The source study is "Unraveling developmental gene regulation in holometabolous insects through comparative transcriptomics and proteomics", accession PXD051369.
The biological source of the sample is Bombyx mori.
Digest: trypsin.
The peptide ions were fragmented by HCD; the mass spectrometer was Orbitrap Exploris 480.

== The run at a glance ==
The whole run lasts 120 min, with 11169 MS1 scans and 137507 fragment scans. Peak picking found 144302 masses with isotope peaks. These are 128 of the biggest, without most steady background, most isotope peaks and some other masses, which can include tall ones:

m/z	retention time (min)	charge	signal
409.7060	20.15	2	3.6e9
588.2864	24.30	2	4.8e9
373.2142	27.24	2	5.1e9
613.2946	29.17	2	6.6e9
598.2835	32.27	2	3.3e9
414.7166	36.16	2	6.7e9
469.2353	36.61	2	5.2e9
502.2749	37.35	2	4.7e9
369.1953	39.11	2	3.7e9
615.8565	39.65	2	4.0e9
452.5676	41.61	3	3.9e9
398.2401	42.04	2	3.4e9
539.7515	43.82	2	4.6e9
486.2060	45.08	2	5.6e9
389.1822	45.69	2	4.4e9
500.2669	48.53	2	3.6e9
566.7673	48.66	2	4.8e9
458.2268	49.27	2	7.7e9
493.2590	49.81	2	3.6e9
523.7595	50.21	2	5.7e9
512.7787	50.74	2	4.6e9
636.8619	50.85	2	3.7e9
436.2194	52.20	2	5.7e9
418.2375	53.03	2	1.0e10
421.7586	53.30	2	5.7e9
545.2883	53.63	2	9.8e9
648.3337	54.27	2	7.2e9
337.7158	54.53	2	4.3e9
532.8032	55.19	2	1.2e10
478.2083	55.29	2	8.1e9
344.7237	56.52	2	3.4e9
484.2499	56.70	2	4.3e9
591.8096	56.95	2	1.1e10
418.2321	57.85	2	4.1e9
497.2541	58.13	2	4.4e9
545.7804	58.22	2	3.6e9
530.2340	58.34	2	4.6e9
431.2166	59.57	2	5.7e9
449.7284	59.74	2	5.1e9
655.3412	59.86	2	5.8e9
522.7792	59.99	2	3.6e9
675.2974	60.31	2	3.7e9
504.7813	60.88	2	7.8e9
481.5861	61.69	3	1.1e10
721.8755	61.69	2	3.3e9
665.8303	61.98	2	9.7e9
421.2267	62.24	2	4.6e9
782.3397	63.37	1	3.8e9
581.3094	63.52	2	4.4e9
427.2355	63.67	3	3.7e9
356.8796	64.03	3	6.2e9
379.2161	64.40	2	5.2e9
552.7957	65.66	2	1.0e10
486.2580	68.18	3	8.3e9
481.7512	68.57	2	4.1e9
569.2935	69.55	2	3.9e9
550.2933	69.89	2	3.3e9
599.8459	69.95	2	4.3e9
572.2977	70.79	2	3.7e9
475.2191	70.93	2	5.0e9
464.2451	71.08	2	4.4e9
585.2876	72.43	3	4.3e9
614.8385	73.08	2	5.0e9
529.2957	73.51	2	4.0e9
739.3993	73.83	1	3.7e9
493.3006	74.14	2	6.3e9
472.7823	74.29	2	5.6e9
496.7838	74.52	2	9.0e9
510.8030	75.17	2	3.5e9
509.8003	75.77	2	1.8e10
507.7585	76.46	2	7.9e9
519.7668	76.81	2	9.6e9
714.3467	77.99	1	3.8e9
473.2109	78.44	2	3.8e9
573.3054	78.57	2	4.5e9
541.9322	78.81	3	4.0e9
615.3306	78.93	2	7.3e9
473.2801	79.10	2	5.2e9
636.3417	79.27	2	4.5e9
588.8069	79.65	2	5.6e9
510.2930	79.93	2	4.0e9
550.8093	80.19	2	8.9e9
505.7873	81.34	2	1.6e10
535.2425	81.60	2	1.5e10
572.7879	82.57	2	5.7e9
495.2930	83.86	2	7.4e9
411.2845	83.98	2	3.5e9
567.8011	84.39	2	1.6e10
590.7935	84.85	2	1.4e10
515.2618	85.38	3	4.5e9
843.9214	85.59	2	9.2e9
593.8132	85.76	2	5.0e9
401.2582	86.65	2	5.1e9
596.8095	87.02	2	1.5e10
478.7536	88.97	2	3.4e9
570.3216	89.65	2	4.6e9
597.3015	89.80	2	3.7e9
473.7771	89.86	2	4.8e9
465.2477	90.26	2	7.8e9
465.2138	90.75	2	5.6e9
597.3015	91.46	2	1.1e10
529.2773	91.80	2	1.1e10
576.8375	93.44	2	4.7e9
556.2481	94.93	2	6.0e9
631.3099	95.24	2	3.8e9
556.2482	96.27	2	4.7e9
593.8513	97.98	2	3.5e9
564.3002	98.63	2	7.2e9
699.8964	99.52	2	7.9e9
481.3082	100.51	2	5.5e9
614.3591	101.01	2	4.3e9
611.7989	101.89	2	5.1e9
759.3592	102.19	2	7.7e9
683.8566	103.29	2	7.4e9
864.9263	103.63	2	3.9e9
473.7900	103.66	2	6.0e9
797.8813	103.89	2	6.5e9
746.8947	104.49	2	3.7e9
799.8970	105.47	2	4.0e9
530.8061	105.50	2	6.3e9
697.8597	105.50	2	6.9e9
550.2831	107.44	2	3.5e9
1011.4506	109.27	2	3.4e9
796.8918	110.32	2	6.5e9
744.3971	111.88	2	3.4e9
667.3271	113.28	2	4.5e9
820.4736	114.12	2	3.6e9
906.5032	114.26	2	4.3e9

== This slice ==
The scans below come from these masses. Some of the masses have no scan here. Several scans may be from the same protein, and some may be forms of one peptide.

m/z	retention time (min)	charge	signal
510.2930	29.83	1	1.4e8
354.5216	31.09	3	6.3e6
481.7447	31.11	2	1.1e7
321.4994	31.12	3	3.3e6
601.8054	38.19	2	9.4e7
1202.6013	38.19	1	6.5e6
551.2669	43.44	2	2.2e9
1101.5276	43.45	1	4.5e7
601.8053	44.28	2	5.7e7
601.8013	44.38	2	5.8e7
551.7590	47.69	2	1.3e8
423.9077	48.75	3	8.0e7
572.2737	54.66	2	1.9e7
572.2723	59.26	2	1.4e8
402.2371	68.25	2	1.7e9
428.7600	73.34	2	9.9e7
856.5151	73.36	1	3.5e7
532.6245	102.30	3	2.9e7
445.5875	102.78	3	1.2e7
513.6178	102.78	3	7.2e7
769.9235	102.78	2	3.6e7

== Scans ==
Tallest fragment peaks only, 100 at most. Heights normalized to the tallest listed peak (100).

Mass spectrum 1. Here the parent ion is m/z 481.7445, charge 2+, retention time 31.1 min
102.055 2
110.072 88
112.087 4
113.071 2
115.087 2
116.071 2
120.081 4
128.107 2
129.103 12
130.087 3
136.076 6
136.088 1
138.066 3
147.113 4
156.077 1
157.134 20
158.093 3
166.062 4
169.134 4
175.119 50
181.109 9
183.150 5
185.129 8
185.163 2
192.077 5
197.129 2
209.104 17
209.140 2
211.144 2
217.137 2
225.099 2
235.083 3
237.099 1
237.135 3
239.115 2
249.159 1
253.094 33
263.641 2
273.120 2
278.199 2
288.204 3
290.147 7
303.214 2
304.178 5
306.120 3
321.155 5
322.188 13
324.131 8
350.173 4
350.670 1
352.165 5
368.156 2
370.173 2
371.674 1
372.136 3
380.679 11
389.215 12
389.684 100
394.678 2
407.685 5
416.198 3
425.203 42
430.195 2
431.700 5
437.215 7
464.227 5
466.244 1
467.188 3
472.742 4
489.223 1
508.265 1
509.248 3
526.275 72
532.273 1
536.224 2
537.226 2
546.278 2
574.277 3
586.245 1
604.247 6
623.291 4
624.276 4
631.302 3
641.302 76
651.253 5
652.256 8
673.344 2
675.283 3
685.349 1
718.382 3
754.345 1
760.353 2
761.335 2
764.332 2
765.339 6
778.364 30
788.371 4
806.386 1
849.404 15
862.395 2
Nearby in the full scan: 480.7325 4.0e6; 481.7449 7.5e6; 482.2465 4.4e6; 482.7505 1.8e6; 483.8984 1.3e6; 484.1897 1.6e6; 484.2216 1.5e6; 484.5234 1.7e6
Interpretation: LAHDHVDR
Assignment confidence: secure, 99%
Source protein: Apolipophorins (A0A8R2AHC4)
Peak labels: y1 (175.12) | y2 (290.15) | y3 (389.22) | y4 (526.28) | y4^2+ (263.64) | y5 (641.30) | y5^2+ (321.16) | y6 (778.36) | y6^2+ (389.68) | y7 (849.40) | y7^2+ (425.20) | b2 (185.13) | b3 (322.19) | b4 (437.22) | b5 (574.28) | b6 (673.34) | b7 (788.37) | y1-NH3 (158.09) | y2-NH3 (273.12) | y4-H2O (508.27) | y4-NH3 (509.25) | y5-H2O (623.29) | y5-NH3 (624.28) | y6-H2O (760.35) | y6-NH3 (761.34) | y6-H2O^2+ (380.68) | y7-H2O^2+ (416.20) | b3-H2O (304.18) | a2 (157.13) | a5 (546.28) | parent-H2O^2+ (472.74) | internal AH-CO (181.11) | internal AH (209.10) | internal HV-CO (209.14) | internal HD-CO (225.10) | internal HV (237.14) | internal HD (253.09) | internal AHD (324.13) | internal DHV (352.17) | internal DHVD (467.19) | internal HDHV (489.22) | imm. H (110.07) | imm. R-NH3 (112.09)

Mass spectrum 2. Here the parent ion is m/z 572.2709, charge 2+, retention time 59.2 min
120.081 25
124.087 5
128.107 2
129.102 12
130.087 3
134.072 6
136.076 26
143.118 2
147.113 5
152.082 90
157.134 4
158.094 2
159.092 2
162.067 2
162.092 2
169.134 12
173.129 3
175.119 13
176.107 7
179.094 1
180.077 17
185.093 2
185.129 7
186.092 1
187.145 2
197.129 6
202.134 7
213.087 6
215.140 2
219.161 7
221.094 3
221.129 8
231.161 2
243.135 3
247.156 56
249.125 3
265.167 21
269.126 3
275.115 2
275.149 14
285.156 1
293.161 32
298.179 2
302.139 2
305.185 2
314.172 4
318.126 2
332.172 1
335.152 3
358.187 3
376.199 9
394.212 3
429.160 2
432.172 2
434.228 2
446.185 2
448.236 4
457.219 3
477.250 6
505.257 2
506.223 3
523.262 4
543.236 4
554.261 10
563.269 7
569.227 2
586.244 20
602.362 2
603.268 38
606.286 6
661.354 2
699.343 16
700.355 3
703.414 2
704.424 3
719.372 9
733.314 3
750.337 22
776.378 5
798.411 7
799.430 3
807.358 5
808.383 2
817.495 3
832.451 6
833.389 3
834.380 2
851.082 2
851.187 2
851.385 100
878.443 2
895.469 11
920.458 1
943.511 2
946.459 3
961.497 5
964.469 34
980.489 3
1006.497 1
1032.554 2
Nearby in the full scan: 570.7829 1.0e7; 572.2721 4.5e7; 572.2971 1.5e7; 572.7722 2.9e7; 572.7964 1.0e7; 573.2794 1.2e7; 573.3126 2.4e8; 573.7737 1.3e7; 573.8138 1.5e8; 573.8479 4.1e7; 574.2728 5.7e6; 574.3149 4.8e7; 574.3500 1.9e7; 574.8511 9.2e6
Interpretation: (ac)-HLTFPGNC(cam)R
Assignment confidence: probable, 90%
Source protein: Apolipophorins (A0A8R2AHC4)
Peak labels: y1 (175.12) | y2 (335.15) | y5 (603.27) | y5^2+ (302.14) | y6 (750.34) | y7 (851.39) | y8 (964.47) | b1 (180.08) | b2 (293.16) | b3 (394.21) | y1-NH3 (158.09) | y2-NH3 (318.13) | y3-NH3 (432.17) | y5-NH3 (586.24) | y6-NH3 (733.31) | y8-H2O (946.46) | b2-H2O (275.15) | b3-H2O (376.20) | a1 (152.08) | a2 (265.17) | parent-H2O^2+ (563.27) | internal LT-CO (187.15) | internal LT-H2O (197.13) | internal LT (215.14) | internal TF-CO (221.13) | internal TF (249.13) | internal PGN (269.13) | imm. F (120.08)

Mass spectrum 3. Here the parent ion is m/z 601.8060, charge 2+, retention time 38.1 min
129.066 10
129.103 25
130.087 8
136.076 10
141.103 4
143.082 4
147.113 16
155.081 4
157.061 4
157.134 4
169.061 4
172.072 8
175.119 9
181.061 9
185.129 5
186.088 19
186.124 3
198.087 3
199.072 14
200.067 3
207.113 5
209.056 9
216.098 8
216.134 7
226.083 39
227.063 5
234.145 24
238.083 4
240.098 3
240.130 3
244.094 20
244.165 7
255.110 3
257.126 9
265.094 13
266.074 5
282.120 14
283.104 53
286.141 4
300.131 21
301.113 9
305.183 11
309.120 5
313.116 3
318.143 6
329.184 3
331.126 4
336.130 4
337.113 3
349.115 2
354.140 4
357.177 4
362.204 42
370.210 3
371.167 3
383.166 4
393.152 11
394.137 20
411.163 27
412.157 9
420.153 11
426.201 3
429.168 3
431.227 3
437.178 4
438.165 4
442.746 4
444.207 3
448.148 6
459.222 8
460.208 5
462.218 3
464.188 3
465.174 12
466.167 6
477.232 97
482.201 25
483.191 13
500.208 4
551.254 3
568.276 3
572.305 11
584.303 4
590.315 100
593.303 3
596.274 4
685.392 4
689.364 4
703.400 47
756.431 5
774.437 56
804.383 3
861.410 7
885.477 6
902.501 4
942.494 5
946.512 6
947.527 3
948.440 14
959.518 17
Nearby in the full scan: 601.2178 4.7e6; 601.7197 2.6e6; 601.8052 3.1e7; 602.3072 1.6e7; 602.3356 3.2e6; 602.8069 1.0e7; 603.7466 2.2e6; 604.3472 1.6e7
Interpretation: ENGQAILN(deam)GASK
Assignment confidence: secure, 99%
Source protein: Apolipophorins (A0A8R2AHC4)
Peak labels: y1 (147.11) | y2 (234.15) | y3 (305.18) | y4 (362.20) | y5 (477.23) | y6 (590.32) | y7 (703.40) | y8 (774.44) | y9 (902.50) | y10 (959.52) | b2 (244.09) | b3 (301.11) | b5 (500.21) | y1-H2O (129.10) | y1-NH3 (130.09) | y2-H2O (216.13) | y5-H2O (459.22) | y5-NH3 (460.21) | y6-H2O (572.31) | y7-H2O (685.39) | y8-H2O (756.43) | y9-NH3 (885.48) | y9-H2O^2+ (442.75) | y10-NH3 (942.49) | b2-H2O (226.08) | b3-H2O (283.10) | b4-H2O (411.16) | b5-H2O (482.20) | b6-NH3 (596.27) | a2 (216.10) | internal GA (129.07) | internal AI-CO (157.13) | internal NG (172.07) | internal AI (185.13) | internal GQ (186.09) | internal GQA (257.13) | internal LN(deam)G (286.14) | internal NGQ (300.13) | internal N(deam)GAS (331.13) | internal LN(deam)GA (357.18) | internal GQAI (370.21) | internal NGQA (371.17)

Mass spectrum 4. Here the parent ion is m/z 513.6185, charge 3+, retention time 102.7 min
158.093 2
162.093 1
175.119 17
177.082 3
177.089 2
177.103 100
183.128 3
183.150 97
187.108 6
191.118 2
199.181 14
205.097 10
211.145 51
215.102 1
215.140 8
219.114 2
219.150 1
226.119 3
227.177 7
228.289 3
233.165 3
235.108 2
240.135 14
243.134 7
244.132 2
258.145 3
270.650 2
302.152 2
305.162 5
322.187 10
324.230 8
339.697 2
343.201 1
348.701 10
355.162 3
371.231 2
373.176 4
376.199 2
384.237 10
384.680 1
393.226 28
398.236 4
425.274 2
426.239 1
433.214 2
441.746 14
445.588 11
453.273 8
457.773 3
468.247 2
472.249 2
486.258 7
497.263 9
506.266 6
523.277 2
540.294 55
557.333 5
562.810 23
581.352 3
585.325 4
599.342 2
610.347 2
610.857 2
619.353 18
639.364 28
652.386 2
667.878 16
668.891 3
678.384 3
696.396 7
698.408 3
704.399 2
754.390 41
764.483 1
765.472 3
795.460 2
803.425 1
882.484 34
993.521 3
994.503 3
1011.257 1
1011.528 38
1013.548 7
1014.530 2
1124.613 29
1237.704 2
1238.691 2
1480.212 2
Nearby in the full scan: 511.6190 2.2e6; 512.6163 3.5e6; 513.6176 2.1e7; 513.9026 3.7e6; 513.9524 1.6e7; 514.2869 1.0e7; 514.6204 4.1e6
Interpretation: GFPIIEKDVFAFR
Assignment confidence: secure, 99%
Source protein: Apolipophorins (A0A8R2AHC4)
Peak labels: y1 (175.12) | y2 (322.19) | y3 (393.23) | y4 (540.29) | y4^2+ (270.65) | y5 (639.36) | y6 (754.39) | y7 (882.48) | y7^2+ (441.75) | y8 (1011.53) | y8^2+ (506.27) | y9 (1124.61) | y9^2+ (562.81) | y10 (1237.70) | y10^2+ (619.35) | y11^2+ (667.88) | y11^3+ (445.59) | b2 (205.10) | b3 (302.15) | y1-NH3 (158.09) | y2-NH3 (305.16) | y3-NH3 (376.20) | y8-H2O (993.52) | y8-NH3 (994.50) | y8-H2O^2+ (497.26) | y10-H2O^2+ (610.35) | a2 (177.10) | internal PI-CO (183.15) | internal DV-CO (187.11) | internal FA-CO (191.12) | internal II-CO (199.18) | internal PI (211.15) | internal DV (215.10) | internal IE-CO (215.14) | internal FA (219.11) | internal II (227.18) | internal EK-H2O (240.14) | internal IE (243.13) | internal KD (244.13) | internal EK (258.15) | internal PII (324.23) | internal KDV (343.20) | internal EKD-H2O (355.16) | internal IEK (371.23) | internal EKD (373.18) | internal PIIE (453.27) | internal IEKD (486.26) | internal PIIEKD (696.40)

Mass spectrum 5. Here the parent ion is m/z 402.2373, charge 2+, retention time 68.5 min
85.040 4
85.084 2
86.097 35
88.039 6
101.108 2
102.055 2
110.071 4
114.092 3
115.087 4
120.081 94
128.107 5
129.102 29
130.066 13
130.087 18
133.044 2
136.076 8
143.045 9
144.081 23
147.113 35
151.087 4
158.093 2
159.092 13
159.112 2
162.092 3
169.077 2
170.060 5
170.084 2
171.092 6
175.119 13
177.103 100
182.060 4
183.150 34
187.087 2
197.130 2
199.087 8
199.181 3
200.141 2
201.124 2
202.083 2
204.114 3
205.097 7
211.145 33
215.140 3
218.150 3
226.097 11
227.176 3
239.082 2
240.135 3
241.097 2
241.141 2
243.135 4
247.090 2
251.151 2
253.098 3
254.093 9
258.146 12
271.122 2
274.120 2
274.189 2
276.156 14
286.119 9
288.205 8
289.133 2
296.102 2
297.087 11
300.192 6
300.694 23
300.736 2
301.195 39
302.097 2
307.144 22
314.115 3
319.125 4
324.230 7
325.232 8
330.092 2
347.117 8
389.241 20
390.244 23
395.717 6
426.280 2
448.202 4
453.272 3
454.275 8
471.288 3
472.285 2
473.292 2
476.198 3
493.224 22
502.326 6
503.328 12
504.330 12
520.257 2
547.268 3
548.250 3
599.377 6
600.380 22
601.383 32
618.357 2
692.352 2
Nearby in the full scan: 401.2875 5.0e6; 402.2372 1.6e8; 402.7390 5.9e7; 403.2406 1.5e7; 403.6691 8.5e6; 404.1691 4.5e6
Relative to scan 4, the neutral mass is about 735.37 Da lighter. Recurring here: that scan's b2. Shifted by that mass, divided by the ion's charge: scan 4's y7 to 147.11 (y1 here), y8 to 276.16 (y2 here), y9 to 389.24 (y3 here), y10 to 502.33 (y4 here), y11^2+ to 300.19 (y5^2+ here).
Interpretation: GFPIIEK
Assignment confidence: favoured, 65%
Source protein: Apolipophorins (A0A8R2AHC4), if the peptide is right
Peak labels: y1 (147.11) | y2 (276.16) | y3 (389.24) | y4 (502.33) | y5 (599.38) | y5^2+ (300.19) | b2 (205.10) | y1-H2O (129.10) | y1-NH3 (130.09) | y2-H2O (258.15) | b2-H2O (187.09) | a2 (177.10) | internal PII (324.23) | internal PIIE (453.27) | imm. L/I (86.10) | imm. K (101.11) | imm. E (102.06) | imm. F (120.08)

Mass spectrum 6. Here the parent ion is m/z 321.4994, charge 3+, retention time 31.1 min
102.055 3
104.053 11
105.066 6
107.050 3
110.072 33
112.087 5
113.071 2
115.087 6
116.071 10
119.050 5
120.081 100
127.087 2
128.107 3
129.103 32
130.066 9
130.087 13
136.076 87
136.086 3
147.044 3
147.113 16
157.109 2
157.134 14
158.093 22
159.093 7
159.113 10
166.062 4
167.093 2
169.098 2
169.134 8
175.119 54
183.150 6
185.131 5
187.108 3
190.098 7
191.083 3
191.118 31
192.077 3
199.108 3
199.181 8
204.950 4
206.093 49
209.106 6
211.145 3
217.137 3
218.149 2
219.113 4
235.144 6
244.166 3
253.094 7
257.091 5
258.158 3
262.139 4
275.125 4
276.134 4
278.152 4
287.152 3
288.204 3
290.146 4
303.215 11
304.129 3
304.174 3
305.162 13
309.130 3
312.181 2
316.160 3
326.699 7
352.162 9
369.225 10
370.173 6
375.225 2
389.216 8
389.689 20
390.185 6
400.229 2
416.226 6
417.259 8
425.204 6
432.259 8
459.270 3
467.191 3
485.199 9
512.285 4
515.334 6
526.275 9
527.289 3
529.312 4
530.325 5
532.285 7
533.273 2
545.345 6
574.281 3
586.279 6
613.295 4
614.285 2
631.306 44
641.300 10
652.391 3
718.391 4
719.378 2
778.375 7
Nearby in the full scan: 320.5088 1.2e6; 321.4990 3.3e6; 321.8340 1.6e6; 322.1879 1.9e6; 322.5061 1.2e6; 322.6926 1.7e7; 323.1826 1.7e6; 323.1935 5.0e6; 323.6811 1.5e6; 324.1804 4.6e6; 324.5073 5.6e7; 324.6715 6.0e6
The same neutral mass as scan 1, in a different charge state and at about the same time. Shared peaks include scan 1's y1, y2, y3, y4, y5, y6, y6^2+ and y7^2+.
Interpretation: LAHDHVDR
Assignment confidence: secure, 99%
Source protein: Apolipophorins (A0A8R2AHC4)
Peak labels: y1 (175.12) | y2 (290.15) | y3 (389.22) | y4 (526.28) | y5 (641.30) | y6 (778.38) | y6^2+ (389.69) | y7^2+ (425.20) | b2 (185.13) | b4^2+ (219.11) | b5 (574.28) | y1-H2O (157.11) | y1-NH3 (158.09) | b3-H2O (304.17) | a2 (157.13) | internal DHV (352.16) | internal DHVD (467.19) | imm. H (110.07) | imm. R-NH3 (112.09)

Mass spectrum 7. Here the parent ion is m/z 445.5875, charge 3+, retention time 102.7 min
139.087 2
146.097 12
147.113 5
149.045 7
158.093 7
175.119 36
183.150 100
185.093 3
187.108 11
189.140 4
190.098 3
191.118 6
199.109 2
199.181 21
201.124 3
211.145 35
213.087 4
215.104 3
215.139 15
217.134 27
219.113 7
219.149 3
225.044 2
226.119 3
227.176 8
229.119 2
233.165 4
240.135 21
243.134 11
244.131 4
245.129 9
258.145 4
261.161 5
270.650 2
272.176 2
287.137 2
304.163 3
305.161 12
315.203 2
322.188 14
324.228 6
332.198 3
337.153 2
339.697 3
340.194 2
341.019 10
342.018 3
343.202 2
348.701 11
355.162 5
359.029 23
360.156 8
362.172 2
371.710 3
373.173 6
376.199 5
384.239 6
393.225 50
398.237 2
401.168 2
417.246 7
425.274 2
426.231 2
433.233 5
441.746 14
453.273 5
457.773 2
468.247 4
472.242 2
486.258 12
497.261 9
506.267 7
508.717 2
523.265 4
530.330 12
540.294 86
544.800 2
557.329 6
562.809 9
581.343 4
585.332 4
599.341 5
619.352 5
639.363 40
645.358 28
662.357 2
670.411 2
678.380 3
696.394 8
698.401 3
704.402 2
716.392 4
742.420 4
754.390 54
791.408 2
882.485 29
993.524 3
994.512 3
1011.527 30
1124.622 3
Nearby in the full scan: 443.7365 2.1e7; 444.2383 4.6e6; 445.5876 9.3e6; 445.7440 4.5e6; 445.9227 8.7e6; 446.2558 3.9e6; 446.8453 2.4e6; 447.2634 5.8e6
Relative to scan 4, this peptide measures about 204.09 Da lighter. The two peak together, so the shorter may have broken off the longer in the ion source. The peaks in common include scan 4's y6, y7, y7^2+, y8, y8^2+, y9, y9^2+ and y10^2+.
Interpretation: PIIEKDVFAFR
Assignment confidence: secure, 99%
Source protein: Apolipophorins (A0A8R2AHC4)
Peak labels: y1 (175.12) | y2 (322.19) | y3 (393.23) | y4 (540.29) | y4^2+ (270.65) | y5 (639.36) | y6 (754.39) | y7 (882.49) | y7^2+ (441.75) | y8 (1011.53) | y8^2+ (506.27) | y9 (1124.62) | y9^2+ (562.81) | y10^2+ (619.35) | b2 (211.15) | b3 (324.23) | b4 (453.27) | b6 (696.39) | b6^2+ (348.70) | b7^2+ (398.24) | y1-NH3 (158.09) | y2-NH3 (305.16) | y3-NH3 (376.20) | y4-NH3 (523.27) | y7-NH3^2+ (433.23) | y8-H2O (993.52) | y8-H2O^2+ (497.26) | b6-H2O (678.38) | b6-H2O^2+ (339.70) | a2 (183.15) | a4 (425.27) | internal DV-CO (187.11) | internal FA-CO (191.12) | internal II-CO (199.18) | internal DV (215.10) | internal IE-CO (215.14) | internal FA (219.11) | internal II (227.18) | internal EK-H2O (240.14) | internal IE (243.13) | internal KD (244.13) | internal EK (258.15) | internal EKD-H2O (355.16) | internal DVF (362.17) | internal EKD (373.17) | internal EKDV (472.24) | internal IEKD (486.26)

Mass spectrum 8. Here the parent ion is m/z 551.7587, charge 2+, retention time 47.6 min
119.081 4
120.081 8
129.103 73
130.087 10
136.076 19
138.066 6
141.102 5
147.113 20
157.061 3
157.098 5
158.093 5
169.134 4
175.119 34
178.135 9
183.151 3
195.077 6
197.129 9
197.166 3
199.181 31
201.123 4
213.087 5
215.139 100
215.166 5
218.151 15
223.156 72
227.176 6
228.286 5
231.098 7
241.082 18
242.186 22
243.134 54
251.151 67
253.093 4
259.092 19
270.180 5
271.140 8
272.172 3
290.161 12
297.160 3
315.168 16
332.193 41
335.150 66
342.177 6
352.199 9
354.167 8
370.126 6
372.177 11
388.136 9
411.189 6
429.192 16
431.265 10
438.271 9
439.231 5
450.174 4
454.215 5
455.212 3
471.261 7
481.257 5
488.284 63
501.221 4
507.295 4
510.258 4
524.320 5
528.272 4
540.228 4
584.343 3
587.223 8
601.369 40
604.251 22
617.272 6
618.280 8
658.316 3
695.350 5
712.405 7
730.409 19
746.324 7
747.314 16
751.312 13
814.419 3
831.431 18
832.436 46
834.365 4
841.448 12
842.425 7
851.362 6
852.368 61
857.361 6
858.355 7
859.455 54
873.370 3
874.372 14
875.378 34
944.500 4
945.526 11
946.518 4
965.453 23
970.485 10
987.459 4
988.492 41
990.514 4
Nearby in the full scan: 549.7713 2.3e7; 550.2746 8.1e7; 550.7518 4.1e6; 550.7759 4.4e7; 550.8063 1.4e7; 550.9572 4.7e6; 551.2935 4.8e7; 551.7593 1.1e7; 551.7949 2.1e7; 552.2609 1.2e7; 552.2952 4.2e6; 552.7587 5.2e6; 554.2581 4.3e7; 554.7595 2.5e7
Interpretation: HLTFPGN(deam)C(cam)R
Assignment confidence: secure, 98%
Source protein: Apolipophorins (A0A8R2AHC4)
Peak labels: y1 (175.12) | y2 (335.15) | y3 (450.17) | y5 (604.25) | y7 (852.37) | y8 (965.45) | b2 (251.15) | b3 (352.20) | y1-NH3 (158.09) | y5-NH3 (587.22) | y7-H2O (834.37) | b4-H2O (481.26) | a2 (223.16) | imm. F (120.08)

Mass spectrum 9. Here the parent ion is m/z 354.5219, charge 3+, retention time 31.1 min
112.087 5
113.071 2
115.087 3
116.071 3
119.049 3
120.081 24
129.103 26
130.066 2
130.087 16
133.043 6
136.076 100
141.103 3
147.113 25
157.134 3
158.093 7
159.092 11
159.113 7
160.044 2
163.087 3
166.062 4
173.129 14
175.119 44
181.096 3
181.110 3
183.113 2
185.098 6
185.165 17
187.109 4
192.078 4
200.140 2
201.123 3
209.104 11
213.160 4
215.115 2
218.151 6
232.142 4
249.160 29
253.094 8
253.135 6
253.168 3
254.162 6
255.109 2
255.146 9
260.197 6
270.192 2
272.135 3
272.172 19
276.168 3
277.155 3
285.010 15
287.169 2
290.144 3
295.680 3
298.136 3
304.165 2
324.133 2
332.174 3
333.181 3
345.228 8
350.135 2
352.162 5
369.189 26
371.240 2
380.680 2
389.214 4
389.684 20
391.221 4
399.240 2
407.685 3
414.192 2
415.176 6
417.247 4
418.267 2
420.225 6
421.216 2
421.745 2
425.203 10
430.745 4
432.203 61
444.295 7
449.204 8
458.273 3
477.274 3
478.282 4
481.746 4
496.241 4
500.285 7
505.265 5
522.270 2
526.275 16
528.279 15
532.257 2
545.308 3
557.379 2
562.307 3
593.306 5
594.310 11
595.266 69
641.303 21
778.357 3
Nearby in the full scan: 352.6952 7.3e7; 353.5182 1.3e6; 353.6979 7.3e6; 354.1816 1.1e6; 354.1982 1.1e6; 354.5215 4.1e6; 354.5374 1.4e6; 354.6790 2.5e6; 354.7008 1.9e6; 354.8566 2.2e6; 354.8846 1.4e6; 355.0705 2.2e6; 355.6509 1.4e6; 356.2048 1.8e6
Compared with scan 6, this peptide measures about 99.07 Da heavier. The peaks in common include scan 6's y1, y2, y3, y4, y5, y6, y6^2+ and y7^2+.
Interpretation: VLAHDHVDR
Assignment confidence: secure, 99%
Source protein: Apolipophorins (A0A8R2AHC4)
Peak labels: y1 (175.12) | y2 (290.14) | y3 (389.21) | y4 (526.28) | y5 (641.30) | y6 (778.36) | y6^2+ (389.68) | y7^2+ (425.20) | y8^2+ (481.75) | b2 (213.16) | y1-NH3 (158.09) | y2-H2O (272.14) | y6-H2O^2+ (380.68) | a2 (185.17) | imm. R-NH3 (112.09)

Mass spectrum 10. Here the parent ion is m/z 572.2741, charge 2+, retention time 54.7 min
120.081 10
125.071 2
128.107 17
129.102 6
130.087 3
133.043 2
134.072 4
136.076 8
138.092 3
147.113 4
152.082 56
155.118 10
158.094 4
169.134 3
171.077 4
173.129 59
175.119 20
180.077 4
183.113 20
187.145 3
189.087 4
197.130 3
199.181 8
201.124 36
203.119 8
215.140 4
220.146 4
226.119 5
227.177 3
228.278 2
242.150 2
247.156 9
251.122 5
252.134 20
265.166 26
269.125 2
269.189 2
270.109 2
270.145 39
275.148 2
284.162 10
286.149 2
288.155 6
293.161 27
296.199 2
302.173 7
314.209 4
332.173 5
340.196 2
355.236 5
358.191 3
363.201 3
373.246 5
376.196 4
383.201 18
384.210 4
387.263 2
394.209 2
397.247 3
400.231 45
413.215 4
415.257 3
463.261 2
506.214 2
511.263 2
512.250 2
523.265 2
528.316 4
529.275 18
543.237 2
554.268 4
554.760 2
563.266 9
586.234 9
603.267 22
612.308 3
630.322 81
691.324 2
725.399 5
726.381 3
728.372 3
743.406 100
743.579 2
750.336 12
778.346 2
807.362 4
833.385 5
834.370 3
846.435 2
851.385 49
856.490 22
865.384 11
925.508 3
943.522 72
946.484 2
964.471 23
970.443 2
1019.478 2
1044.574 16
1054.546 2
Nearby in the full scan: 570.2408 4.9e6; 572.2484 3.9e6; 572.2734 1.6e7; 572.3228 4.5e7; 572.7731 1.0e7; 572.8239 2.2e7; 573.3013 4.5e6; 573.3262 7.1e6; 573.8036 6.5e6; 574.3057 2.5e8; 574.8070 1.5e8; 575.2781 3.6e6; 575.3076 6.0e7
The same precursor as scan 2, but 5 min earlier. Recurring here: scan 2's b1, b2, b3, y1, y5, y6, y7 and y8.
Interpretation: (ac)-HLTFPGNC(cam)R
Assignment confidence: favoured, 70%
Source protein: Apolipophorins (A0A8R2AHC4), if the peptide is right
Peak labels: y1 (175.12) | y4 (506.21) | y5 (603.27) | y6 (750.34) | y7 (851.39) | y8 (964.47) | b1 (180.08) | b2 (293.16) | b3 (394.21) | y1-NH3 (158.09) | b2-H2O (275.15) | b3-H2O (376.20) | b4-H2O (523.27) | a1 (152.08) | a2 (265.17) | parent-H2O^2+ (563.27) | internal PGN (269.13) | imm. F (120.08) | imm. C(cam) (133.04)

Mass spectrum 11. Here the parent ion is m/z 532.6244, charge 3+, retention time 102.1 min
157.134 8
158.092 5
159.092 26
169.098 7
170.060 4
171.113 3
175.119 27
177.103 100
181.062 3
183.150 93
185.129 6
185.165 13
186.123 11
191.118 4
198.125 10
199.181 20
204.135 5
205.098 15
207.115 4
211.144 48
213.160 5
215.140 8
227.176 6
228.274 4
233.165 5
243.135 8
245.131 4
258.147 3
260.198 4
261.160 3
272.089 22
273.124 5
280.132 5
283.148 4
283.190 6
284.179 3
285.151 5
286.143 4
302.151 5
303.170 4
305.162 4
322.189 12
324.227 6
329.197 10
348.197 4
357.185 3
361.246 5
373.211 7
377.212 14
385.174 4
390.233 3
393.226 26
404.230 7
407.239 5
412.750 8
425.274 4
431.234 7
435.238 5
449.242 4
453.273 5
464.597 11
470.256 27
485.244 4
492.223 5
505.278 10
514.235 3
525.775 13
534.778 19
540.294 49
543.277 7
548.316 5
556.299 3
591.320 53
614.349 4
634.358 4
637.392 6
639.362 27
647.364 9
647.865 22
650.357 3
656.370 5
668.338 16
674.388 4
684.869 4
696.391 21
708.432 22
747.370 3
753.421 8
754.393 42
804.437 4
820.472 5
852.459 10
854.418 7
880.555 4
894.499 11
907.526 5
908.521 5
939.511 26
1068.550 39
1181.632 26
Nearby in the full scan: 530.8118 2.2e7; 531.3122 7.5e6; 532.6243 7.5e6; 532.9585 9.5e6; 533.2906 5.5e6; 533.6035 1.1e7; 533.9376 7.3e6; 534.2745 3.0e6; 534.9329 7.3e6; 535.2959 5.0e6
Against scan 4, this peptide measures about 57.02 Da heavier. Recurring here: that scan's b2, b3, y1, y2, y3, y4, y5 and y6. Shifted by that mass, divided by the ion's charge: scan 4's y7 to 939.51, y7^2+ to 470.26, y8 to 1068.55, y8^2+ to 534.78, y9 to 1181.63.
Interpretation: GFPIIEK(cam)DVFAFR
Assignment confidence: favoured, 75%
Source protein: Apolipophorins (A0A8R2AHC4), if the peptide is right
Peak labels: y1 (175.12) | y2 (322.19) | y3 (393.23) | y4 (540.29) | y5 (639.36) | y6 (754.39) | y7 (939.51) | y7^2+ (470.26) | y8 (1068.55) | y8^2+ (534.78) | y9 (1181.63) | y9^2+ (591.32) | y10^2+ (647.87) | y11^2+ (696.39) | y11^3+ (464.60) | b2 (205.10) | b3 (302.15) | y1-NH3 (158.09) | y2-NH3 (305.16) | y8-H2O^2+ (525.78) | a2 (177.10) | internal PI-CO (183.15) | internal II-CO (199.18) | internal PI (211.14) | internal IE-CO (215.14) | internal II (227.18) | internal IE (243.14) | internal FP (245.13) | internal PII (324.23) | internal PIIE (453.27) | internal IEK(cam)D (543.28) | internal PIIEK(cam)D (753.42)

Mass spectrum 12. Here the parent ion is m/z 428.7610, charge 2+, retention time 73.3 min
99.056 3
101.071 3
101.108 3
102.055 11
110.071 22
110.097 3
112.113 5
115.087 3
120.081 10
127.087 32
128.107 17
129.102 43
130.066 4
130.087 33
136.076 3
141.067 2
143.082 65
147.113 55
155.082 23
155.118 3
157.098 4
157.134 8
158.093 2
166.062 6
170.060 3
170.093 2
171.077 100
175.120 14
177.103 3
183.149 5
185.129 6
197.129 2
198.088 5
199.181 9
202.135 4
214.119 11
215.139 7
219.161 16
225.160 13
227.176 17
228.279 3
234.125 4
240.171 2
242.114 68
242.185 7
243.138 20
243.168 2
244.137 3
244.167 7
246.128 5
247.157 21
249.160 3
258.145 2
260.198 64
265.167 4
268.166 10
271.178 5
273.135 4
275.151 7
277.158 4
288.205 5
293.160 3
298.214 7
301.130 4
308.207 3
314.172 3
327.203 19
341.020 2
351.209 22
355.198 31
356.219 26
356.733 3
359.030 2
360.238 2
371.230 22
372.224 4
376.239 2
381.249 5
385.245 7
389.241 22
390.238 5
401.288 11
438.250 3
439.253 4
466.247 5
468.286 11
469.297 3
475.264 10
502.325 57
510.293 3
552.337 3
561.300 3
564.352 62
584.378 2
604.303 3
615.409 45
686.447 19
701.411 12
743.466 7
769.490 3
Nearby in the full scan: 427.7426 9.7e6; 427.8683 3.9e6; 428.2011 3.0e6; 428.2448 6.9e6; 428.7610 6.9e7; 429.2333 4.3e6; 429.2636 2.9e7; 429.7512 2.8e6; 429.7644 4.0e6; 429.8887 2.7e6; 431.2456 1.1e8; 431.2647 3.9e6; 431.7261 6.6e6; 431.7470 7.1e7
Interpretation: (+26)-SGAIIELK
Assignment confidence: probable, 85%
Source protein: Apolipophorins (A0A8R2AHC4)
Peak labels: y1 (147.11) | y2 (260.20) | y3 (389.24) | y4 (502.33) | y5 (615.41) | y5^2+ (308.21) | y6 (686.45) | y7 (743.47) | b2 (171.08) | b3 (242.11) | b4 (355.20) | b5 (468.29) | y1-H2O (129.10) | y1-NH3 (130.09) | y2-H2O (242.19) | y2-NH3 (243.17) | y3-H2O (371.23) | a2 (143.08) | a3 (214.12) | a4 (327.20) | internal AI-CO (157.13) | internal AI (185.13) | internal II-CO (199.18) | internal II (227.18) | internal AII (298.21) | internal IIE (356.22) | imm. K (101.11) | imm. E (102.06)

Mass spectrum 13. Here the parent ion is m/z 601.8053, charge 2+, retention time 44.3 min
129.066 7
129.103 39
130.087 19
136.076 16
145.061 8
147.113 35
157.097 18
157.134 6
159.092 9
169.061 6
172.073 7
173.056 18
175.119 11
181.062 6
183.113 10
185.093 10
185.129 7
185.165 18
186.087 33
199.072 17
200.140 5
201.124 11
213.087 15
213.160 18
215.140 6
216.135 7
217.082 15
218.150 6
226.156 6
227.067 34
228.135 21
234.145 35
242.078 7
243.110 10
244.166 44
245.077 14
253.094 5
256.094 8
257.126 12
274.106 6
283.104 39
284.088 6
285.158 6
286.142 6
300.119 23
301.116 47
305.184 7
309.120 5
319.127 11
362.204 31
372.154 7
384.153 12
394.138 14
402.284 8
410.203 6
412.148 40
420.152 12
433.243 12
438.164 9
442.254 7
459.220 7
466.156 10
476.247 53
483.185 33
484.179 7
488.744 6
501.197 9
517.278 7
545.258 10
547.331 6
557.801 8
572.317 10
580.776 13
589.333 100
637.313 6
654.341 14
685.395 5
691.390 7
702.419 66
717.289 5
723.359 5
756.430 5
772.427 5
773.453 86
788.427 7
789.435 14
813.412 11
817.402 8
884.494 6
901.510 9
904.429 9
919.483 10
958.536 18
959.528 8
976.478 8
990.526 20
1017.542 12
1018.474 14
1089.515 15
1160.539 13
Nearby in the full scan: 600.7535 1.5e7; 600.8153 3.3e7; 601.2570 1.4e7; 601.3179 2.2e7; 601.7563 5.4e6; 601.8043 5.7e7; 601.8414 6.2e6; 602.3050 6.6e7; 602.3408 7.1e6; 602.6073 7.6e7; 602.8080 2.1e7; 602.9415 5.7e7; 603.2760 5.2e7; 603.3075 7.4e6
Same precursor as scan 3, but 6 min later. A modification may sit on another residue here, which would move the fragments between the two sites. Recurring here: scan 3's y1, y2, y3 and y4.
Interpretation: EN(deam)GQAILNGASK
Assignment confidence: secure, 98%
Source protein: Apolipophorins (A0A8R2AHC4)
Peak labels: y1 (147.11) | y2 (234.15) | y3 (305.18) | y4 (362.20) | y5 (476.25) | y6 (589.33) | y7 (702.42) | y8 (773.45) | y9 (901.51) | y10 (958.54) | b2 (245.08) | b5 (501.20) | y1-H2O (129.10) | y1-NH3 (130.09) | y2-H2O (216.14) | y5-NH3 (459.22) | y7-NH3 (685.40) | y8-NH3 (756.43) | y9-NH3 (884.49) | y9-H2O^2+ (442.25) | b2-H2O (227.07) | b3-H2O (284.09) | b4-H2O (412.15) | b5-H2O (483.19) | a2 (217.08) | a3 (274.11) | internal GA (129.07) | internal N(deam)G-CO (145.06) | internal AI-CO (157.13) | internal NG (172.07) | internal N(deam)G (173.06) | internal AI (185.13) | internal GQ (186.09) | internal LN-CO (200.14) | internal LN (228.14) | internal NGA (243.11) | internal GQA (257.13) | internal LNG (285.16) | internal N(deam)GQ (301.12) | internal N(deam)GQA (372.15)

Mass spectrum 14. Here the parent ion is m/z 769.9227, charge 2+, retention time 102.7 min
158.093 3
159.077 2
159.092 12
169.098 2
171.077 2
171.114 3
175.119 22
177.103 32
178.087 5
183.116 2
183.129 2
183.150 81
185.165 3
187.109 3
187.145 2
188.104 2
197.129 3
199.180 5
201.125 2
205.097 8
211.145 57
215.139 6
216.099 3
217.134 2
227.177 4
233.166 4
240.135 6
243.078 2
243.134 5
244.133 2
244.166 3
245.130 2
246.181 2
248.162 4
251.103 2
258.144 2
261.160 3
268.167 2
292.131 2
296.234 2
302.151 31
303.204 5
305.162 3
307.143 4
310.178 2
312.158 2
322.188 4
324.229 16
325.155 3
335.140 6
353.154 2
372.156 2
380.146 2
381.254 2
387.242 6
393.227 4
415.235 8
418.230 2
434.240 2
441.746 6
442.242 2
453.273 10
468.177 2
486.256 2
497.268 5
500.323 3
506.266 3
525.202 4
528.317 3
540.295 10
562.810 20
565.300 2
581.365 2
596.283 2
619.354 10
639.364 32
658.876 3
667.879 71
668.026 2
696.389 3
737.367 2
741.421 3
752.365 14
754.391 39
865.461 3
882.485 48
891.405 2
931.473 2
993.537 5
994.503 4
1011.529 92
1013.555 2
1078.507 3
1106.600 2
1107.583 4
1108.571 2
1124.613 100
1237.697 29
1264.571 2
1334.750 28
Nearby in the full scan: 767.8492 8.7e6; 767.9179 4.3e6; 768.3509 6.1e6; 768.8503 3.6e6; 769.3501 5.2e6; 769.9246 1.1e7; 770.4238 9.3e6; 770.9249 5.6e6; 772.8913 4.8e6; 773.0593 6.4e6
The same neutral mass as scan 4, in a different charge state and at about the same time. Shared peaks include that scan's y7^2+, y8, y8^2+, y9, y9^2+, y10, y10^2+ and y11^2+.
Interpretation: GFPIIEKDVFAFR
Assignment confidence: secure, 99%
Source protein: Apolipophorins (A0A8R2AHC4)
Peak labels: y1 (175.12) | y2 (322.19) | y3 (393.23) | y4 (540.30) | y5 (639.36) | y6 (754.39) | y7 (882.49) | y7^2+ (441.75) | y8 (1011.53) | y8^2+ (506.27) | y9 (1124.61) | y9^2+ (562.81) | y10 (1237.70) | y10^2+ (619.35) | y11 (1334.75) | y11^2+ (667.88) | b2 (205.10) | b3 (302.15) | b4 (415.24) | b5 (528.32) | y1-NH3 (158.09) | y2-NH3 (305.16) | y6-NH3 (737.37) | y7-NH3 (865.46) | y8-NH3 (994.50) | y9-H2O (1106.60) | y9-NH3 (1107.58) | y11-H2O^2+ (658.88) | b10-NH3^2+ (565.30) | a2 (177.10) | a4 (387.24) | a5 (500.32) | internal PI-CO (183.15) | internal II-CO (199.18) | internal PI (211.15) | internal IE-CO (215.14) | internal FP-CO (217.13) | internal II (227.18) | internal EK-H2O (240.14) | internal IE (243.13) | internal FP (245.13) | internal EK (258.14) | internal PII (324.23) | internal PIIE (453.27) | internal IEKD (486.26) | internal PIIEK (581.37)

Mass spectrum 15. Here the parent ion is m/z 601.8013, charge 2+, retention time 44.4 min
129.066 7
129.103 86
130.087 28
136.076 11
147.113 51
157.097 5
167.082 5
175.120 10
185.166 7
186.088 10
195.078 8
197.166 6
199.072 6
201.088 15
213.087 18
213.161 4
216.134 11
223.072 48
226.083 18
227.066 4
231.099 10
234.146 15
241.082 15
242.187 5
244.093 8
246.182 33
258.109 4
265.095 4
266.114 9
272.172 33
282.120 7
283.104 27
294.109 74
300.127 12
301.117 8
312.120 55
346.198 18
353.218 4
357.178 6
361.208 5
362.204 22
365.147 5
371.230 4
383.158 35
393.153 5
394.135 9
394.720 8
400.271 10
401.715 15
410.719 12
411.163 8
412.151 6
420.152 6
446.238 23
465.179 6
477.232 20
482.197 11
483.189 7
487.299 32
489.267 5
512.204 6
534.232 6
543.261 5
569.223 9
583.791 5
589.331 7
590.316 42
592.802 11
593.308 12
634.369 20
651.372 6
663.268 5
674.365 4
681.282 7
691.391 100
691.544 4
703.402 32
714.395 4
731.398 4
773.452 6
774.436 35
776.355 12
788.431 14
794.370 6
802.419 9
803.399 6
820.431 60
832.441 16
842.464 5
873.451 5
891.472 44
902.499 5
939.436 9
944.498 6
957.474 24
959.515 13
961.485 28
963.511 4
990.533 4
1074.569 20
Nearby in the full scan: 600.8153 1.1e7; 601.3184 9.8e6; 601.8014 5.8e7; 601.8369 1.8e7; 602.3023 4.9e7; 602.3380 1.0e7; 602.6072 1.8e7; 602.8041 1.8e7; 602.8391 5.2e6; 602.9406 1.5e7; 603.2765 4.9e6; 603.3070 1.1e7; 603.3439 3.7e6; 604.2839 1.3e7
The same precursor as scan 13 and at about the same time. A modification may sit on another residue here, which would move the fragments between the two sites. Recurring here: that scan's y1, y2 and y4.
Interpretation: ENGQAILN(deam)GASK
Assignment confidence: probable, 90%
Source protein: Apolipophorins (A0A8R2AHC4)
Peak labels: y1 (147.11) | y2 (234.15) | y4 (362.20) | y5 (477.23) | y6 (590.32) | y7 (703.40) | y8 (774.44) | y9 (902.50) | y10 (959.52) | b2 (244.09) | b3 (301.12) | y1-H2O (129.10) | y1-NH3 (130.09) | y2-H2O (216.13) | b2-H2O (226.08) | b2-NH3 (227.07) | b3-H2O (283.10) | b4-H2O (411.16) | b4-NH3 (412.15) | b5-H2O (482.20) | b5-NH3 (483.19) | parent-H2O^2+ (592.80) | internal LN(deam)GA (357.18) | parent-H2O^2+ 13C (593.31)

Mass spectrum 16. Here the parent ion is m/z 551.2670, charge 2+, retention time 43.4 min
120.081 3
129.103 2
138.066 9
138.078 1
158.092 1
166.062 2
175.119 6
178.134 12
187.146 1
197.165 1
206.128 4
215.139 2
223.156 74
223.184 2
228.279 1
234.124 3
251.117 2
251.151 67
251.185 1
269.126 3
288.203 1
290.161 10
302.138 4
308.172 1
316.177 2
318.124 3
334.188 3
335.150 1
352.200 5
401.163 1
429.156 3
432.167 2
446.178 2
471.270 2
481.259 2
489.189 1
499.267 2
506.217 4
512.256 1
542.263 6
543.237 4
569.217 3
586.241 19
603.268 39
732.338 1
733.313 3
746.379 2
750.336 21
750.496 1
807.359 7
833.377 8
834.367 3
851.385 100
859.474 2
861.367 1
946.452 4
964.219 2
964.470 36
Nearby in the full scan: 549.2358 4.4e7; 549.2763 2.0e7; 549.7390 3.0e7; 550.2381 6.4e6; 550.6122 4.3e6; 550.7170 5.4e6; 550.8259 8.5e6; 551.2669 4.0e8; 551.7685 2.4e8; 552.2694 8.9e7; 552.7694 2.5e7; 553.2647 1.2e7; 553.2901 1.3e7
Relative to scan 8, the neutral mass is about 0.98 Da lighter. The peaks in common include scan 8's b2, b3, y1 and y2. Moved by the same mass: that scan's y5 to 603.27, y7 to 851.39, y8 to 964.47.
Interpretation: HLTFPGNC(cam)R
Assignment confidence: secure, 99%
Source protein: Apolipophorins (A0A8R2AHC4)
Peak labels: y1 (175.12) | y2 (335.15) | y4 (506.22) | y5 (603.27) | y5^2+ (302.14) | y6 (750.34) | y7 (851.39) | y8 (964.47) | b2 (251.15) | b3 (352.20) | b4 (499.27) | y1-NH3 (158.09) | y2-NH3 (318.12) | y3-NH3 (432.17) | y4-NH3 (489.19) | y5-NH3 (586.24) | y6-NH3 (733.31) | y7-H2O (833.38) | y8-H2O (946.45) | b3-H2O (334.19) | b4-H2O (481.26) | a2 (223.16) | a4 (471.27) | parent-H2O^2+ (542.26) | internal LT-CO (187.15) | internal LT (215.14) | internal PGN (269.13) | internal PGNC(cam) (429.16) | imm. F (120.08)

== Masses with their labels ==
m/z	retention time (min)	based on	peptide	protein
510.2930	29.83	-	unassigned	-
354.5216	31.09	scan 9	VLAHDHVDR	Apolipophorins (A0A8R2AHC4)
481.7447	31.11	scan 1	LAHDHVDR	Apolipophorins (A0A8R2AHC4)
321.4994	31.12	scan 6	LAHDHVDR	Apolipophorins (A0A8R2AHC4)
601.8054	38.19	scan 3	ENGQAILN(deam)GASK	Apolipophorins (A0A8R2AHC4)
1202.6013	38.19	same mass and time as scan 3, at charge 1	ENGQAILN(deam)GASK	Apolipophorins (A0A8R2AHC4)
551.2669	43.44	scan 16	HLTFPGNC(cam)R	Apolipophorins (A0A8R2AHC4)
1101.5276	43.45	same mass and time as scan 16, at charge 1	HLTFPGNC(cam)R	Apolipophorins (A0A8R2AHC4)
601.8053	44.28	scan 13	EN(deam)GQAILNGASK	Apolipophorins (A0A8R2AHC4)
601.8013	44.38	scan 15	ENGQAILN(deam)GASK	Apolipophorins (A0A8R2AHC4)
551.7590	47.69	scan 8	HLTFPGN(deam)C(cam)R	Apolipophorins (A0A8R2AHC4)
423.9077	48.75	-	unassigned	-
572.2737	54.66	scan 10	(ac)-HLTFPGNC(cam)R (uncertain)	Apolipophorins (A0A8R2AHC4), if the peptide is right
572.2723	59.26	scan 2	(ac)-HLTFPGNC(cam)R	Apolipophorins (A0A8R2AHC4)
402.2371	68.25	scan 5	GFPIIEK (uncertain)	Apolipophorins (A0A8R2AHC4), if the peptide is right
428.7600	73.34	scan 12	(+26)-SGAIIELK	Apolipophorins (A0A8R2AHC4)
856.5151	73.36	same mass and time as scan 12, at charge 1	(+26)-SGAIIELK	Apolipophorins (A0A8R2AHC4)
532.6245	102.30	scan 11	GFPIIEK(cam)DVFAFR (uncertain)	Apolipophorins (A0A8R2AHC4), if the peptide is right
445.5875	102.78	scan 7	PIIEKDVFAFR	Apolipophorins (A0A8R2AHC4)
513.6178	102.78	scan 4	GFPIIEKDVFAFR	Apolipophorins (A0A8R2AHC4)
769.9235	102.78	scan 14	GFPIIEKDVFAFR	Apolipophorins (A0A8R2AHC4)

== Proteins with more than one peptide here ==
- Scans 1, 2, 3, 4, 6, 7, 8, 9, 12, 13, 14, 15 and 16: 7 peptides of Apolipophorins (A0A8R2AHC4). These scans cover residues 2761-2769, 2771-2779 and 2801-2833 of its 3317 residues. Scans 5, 10 and 11 may belong here too.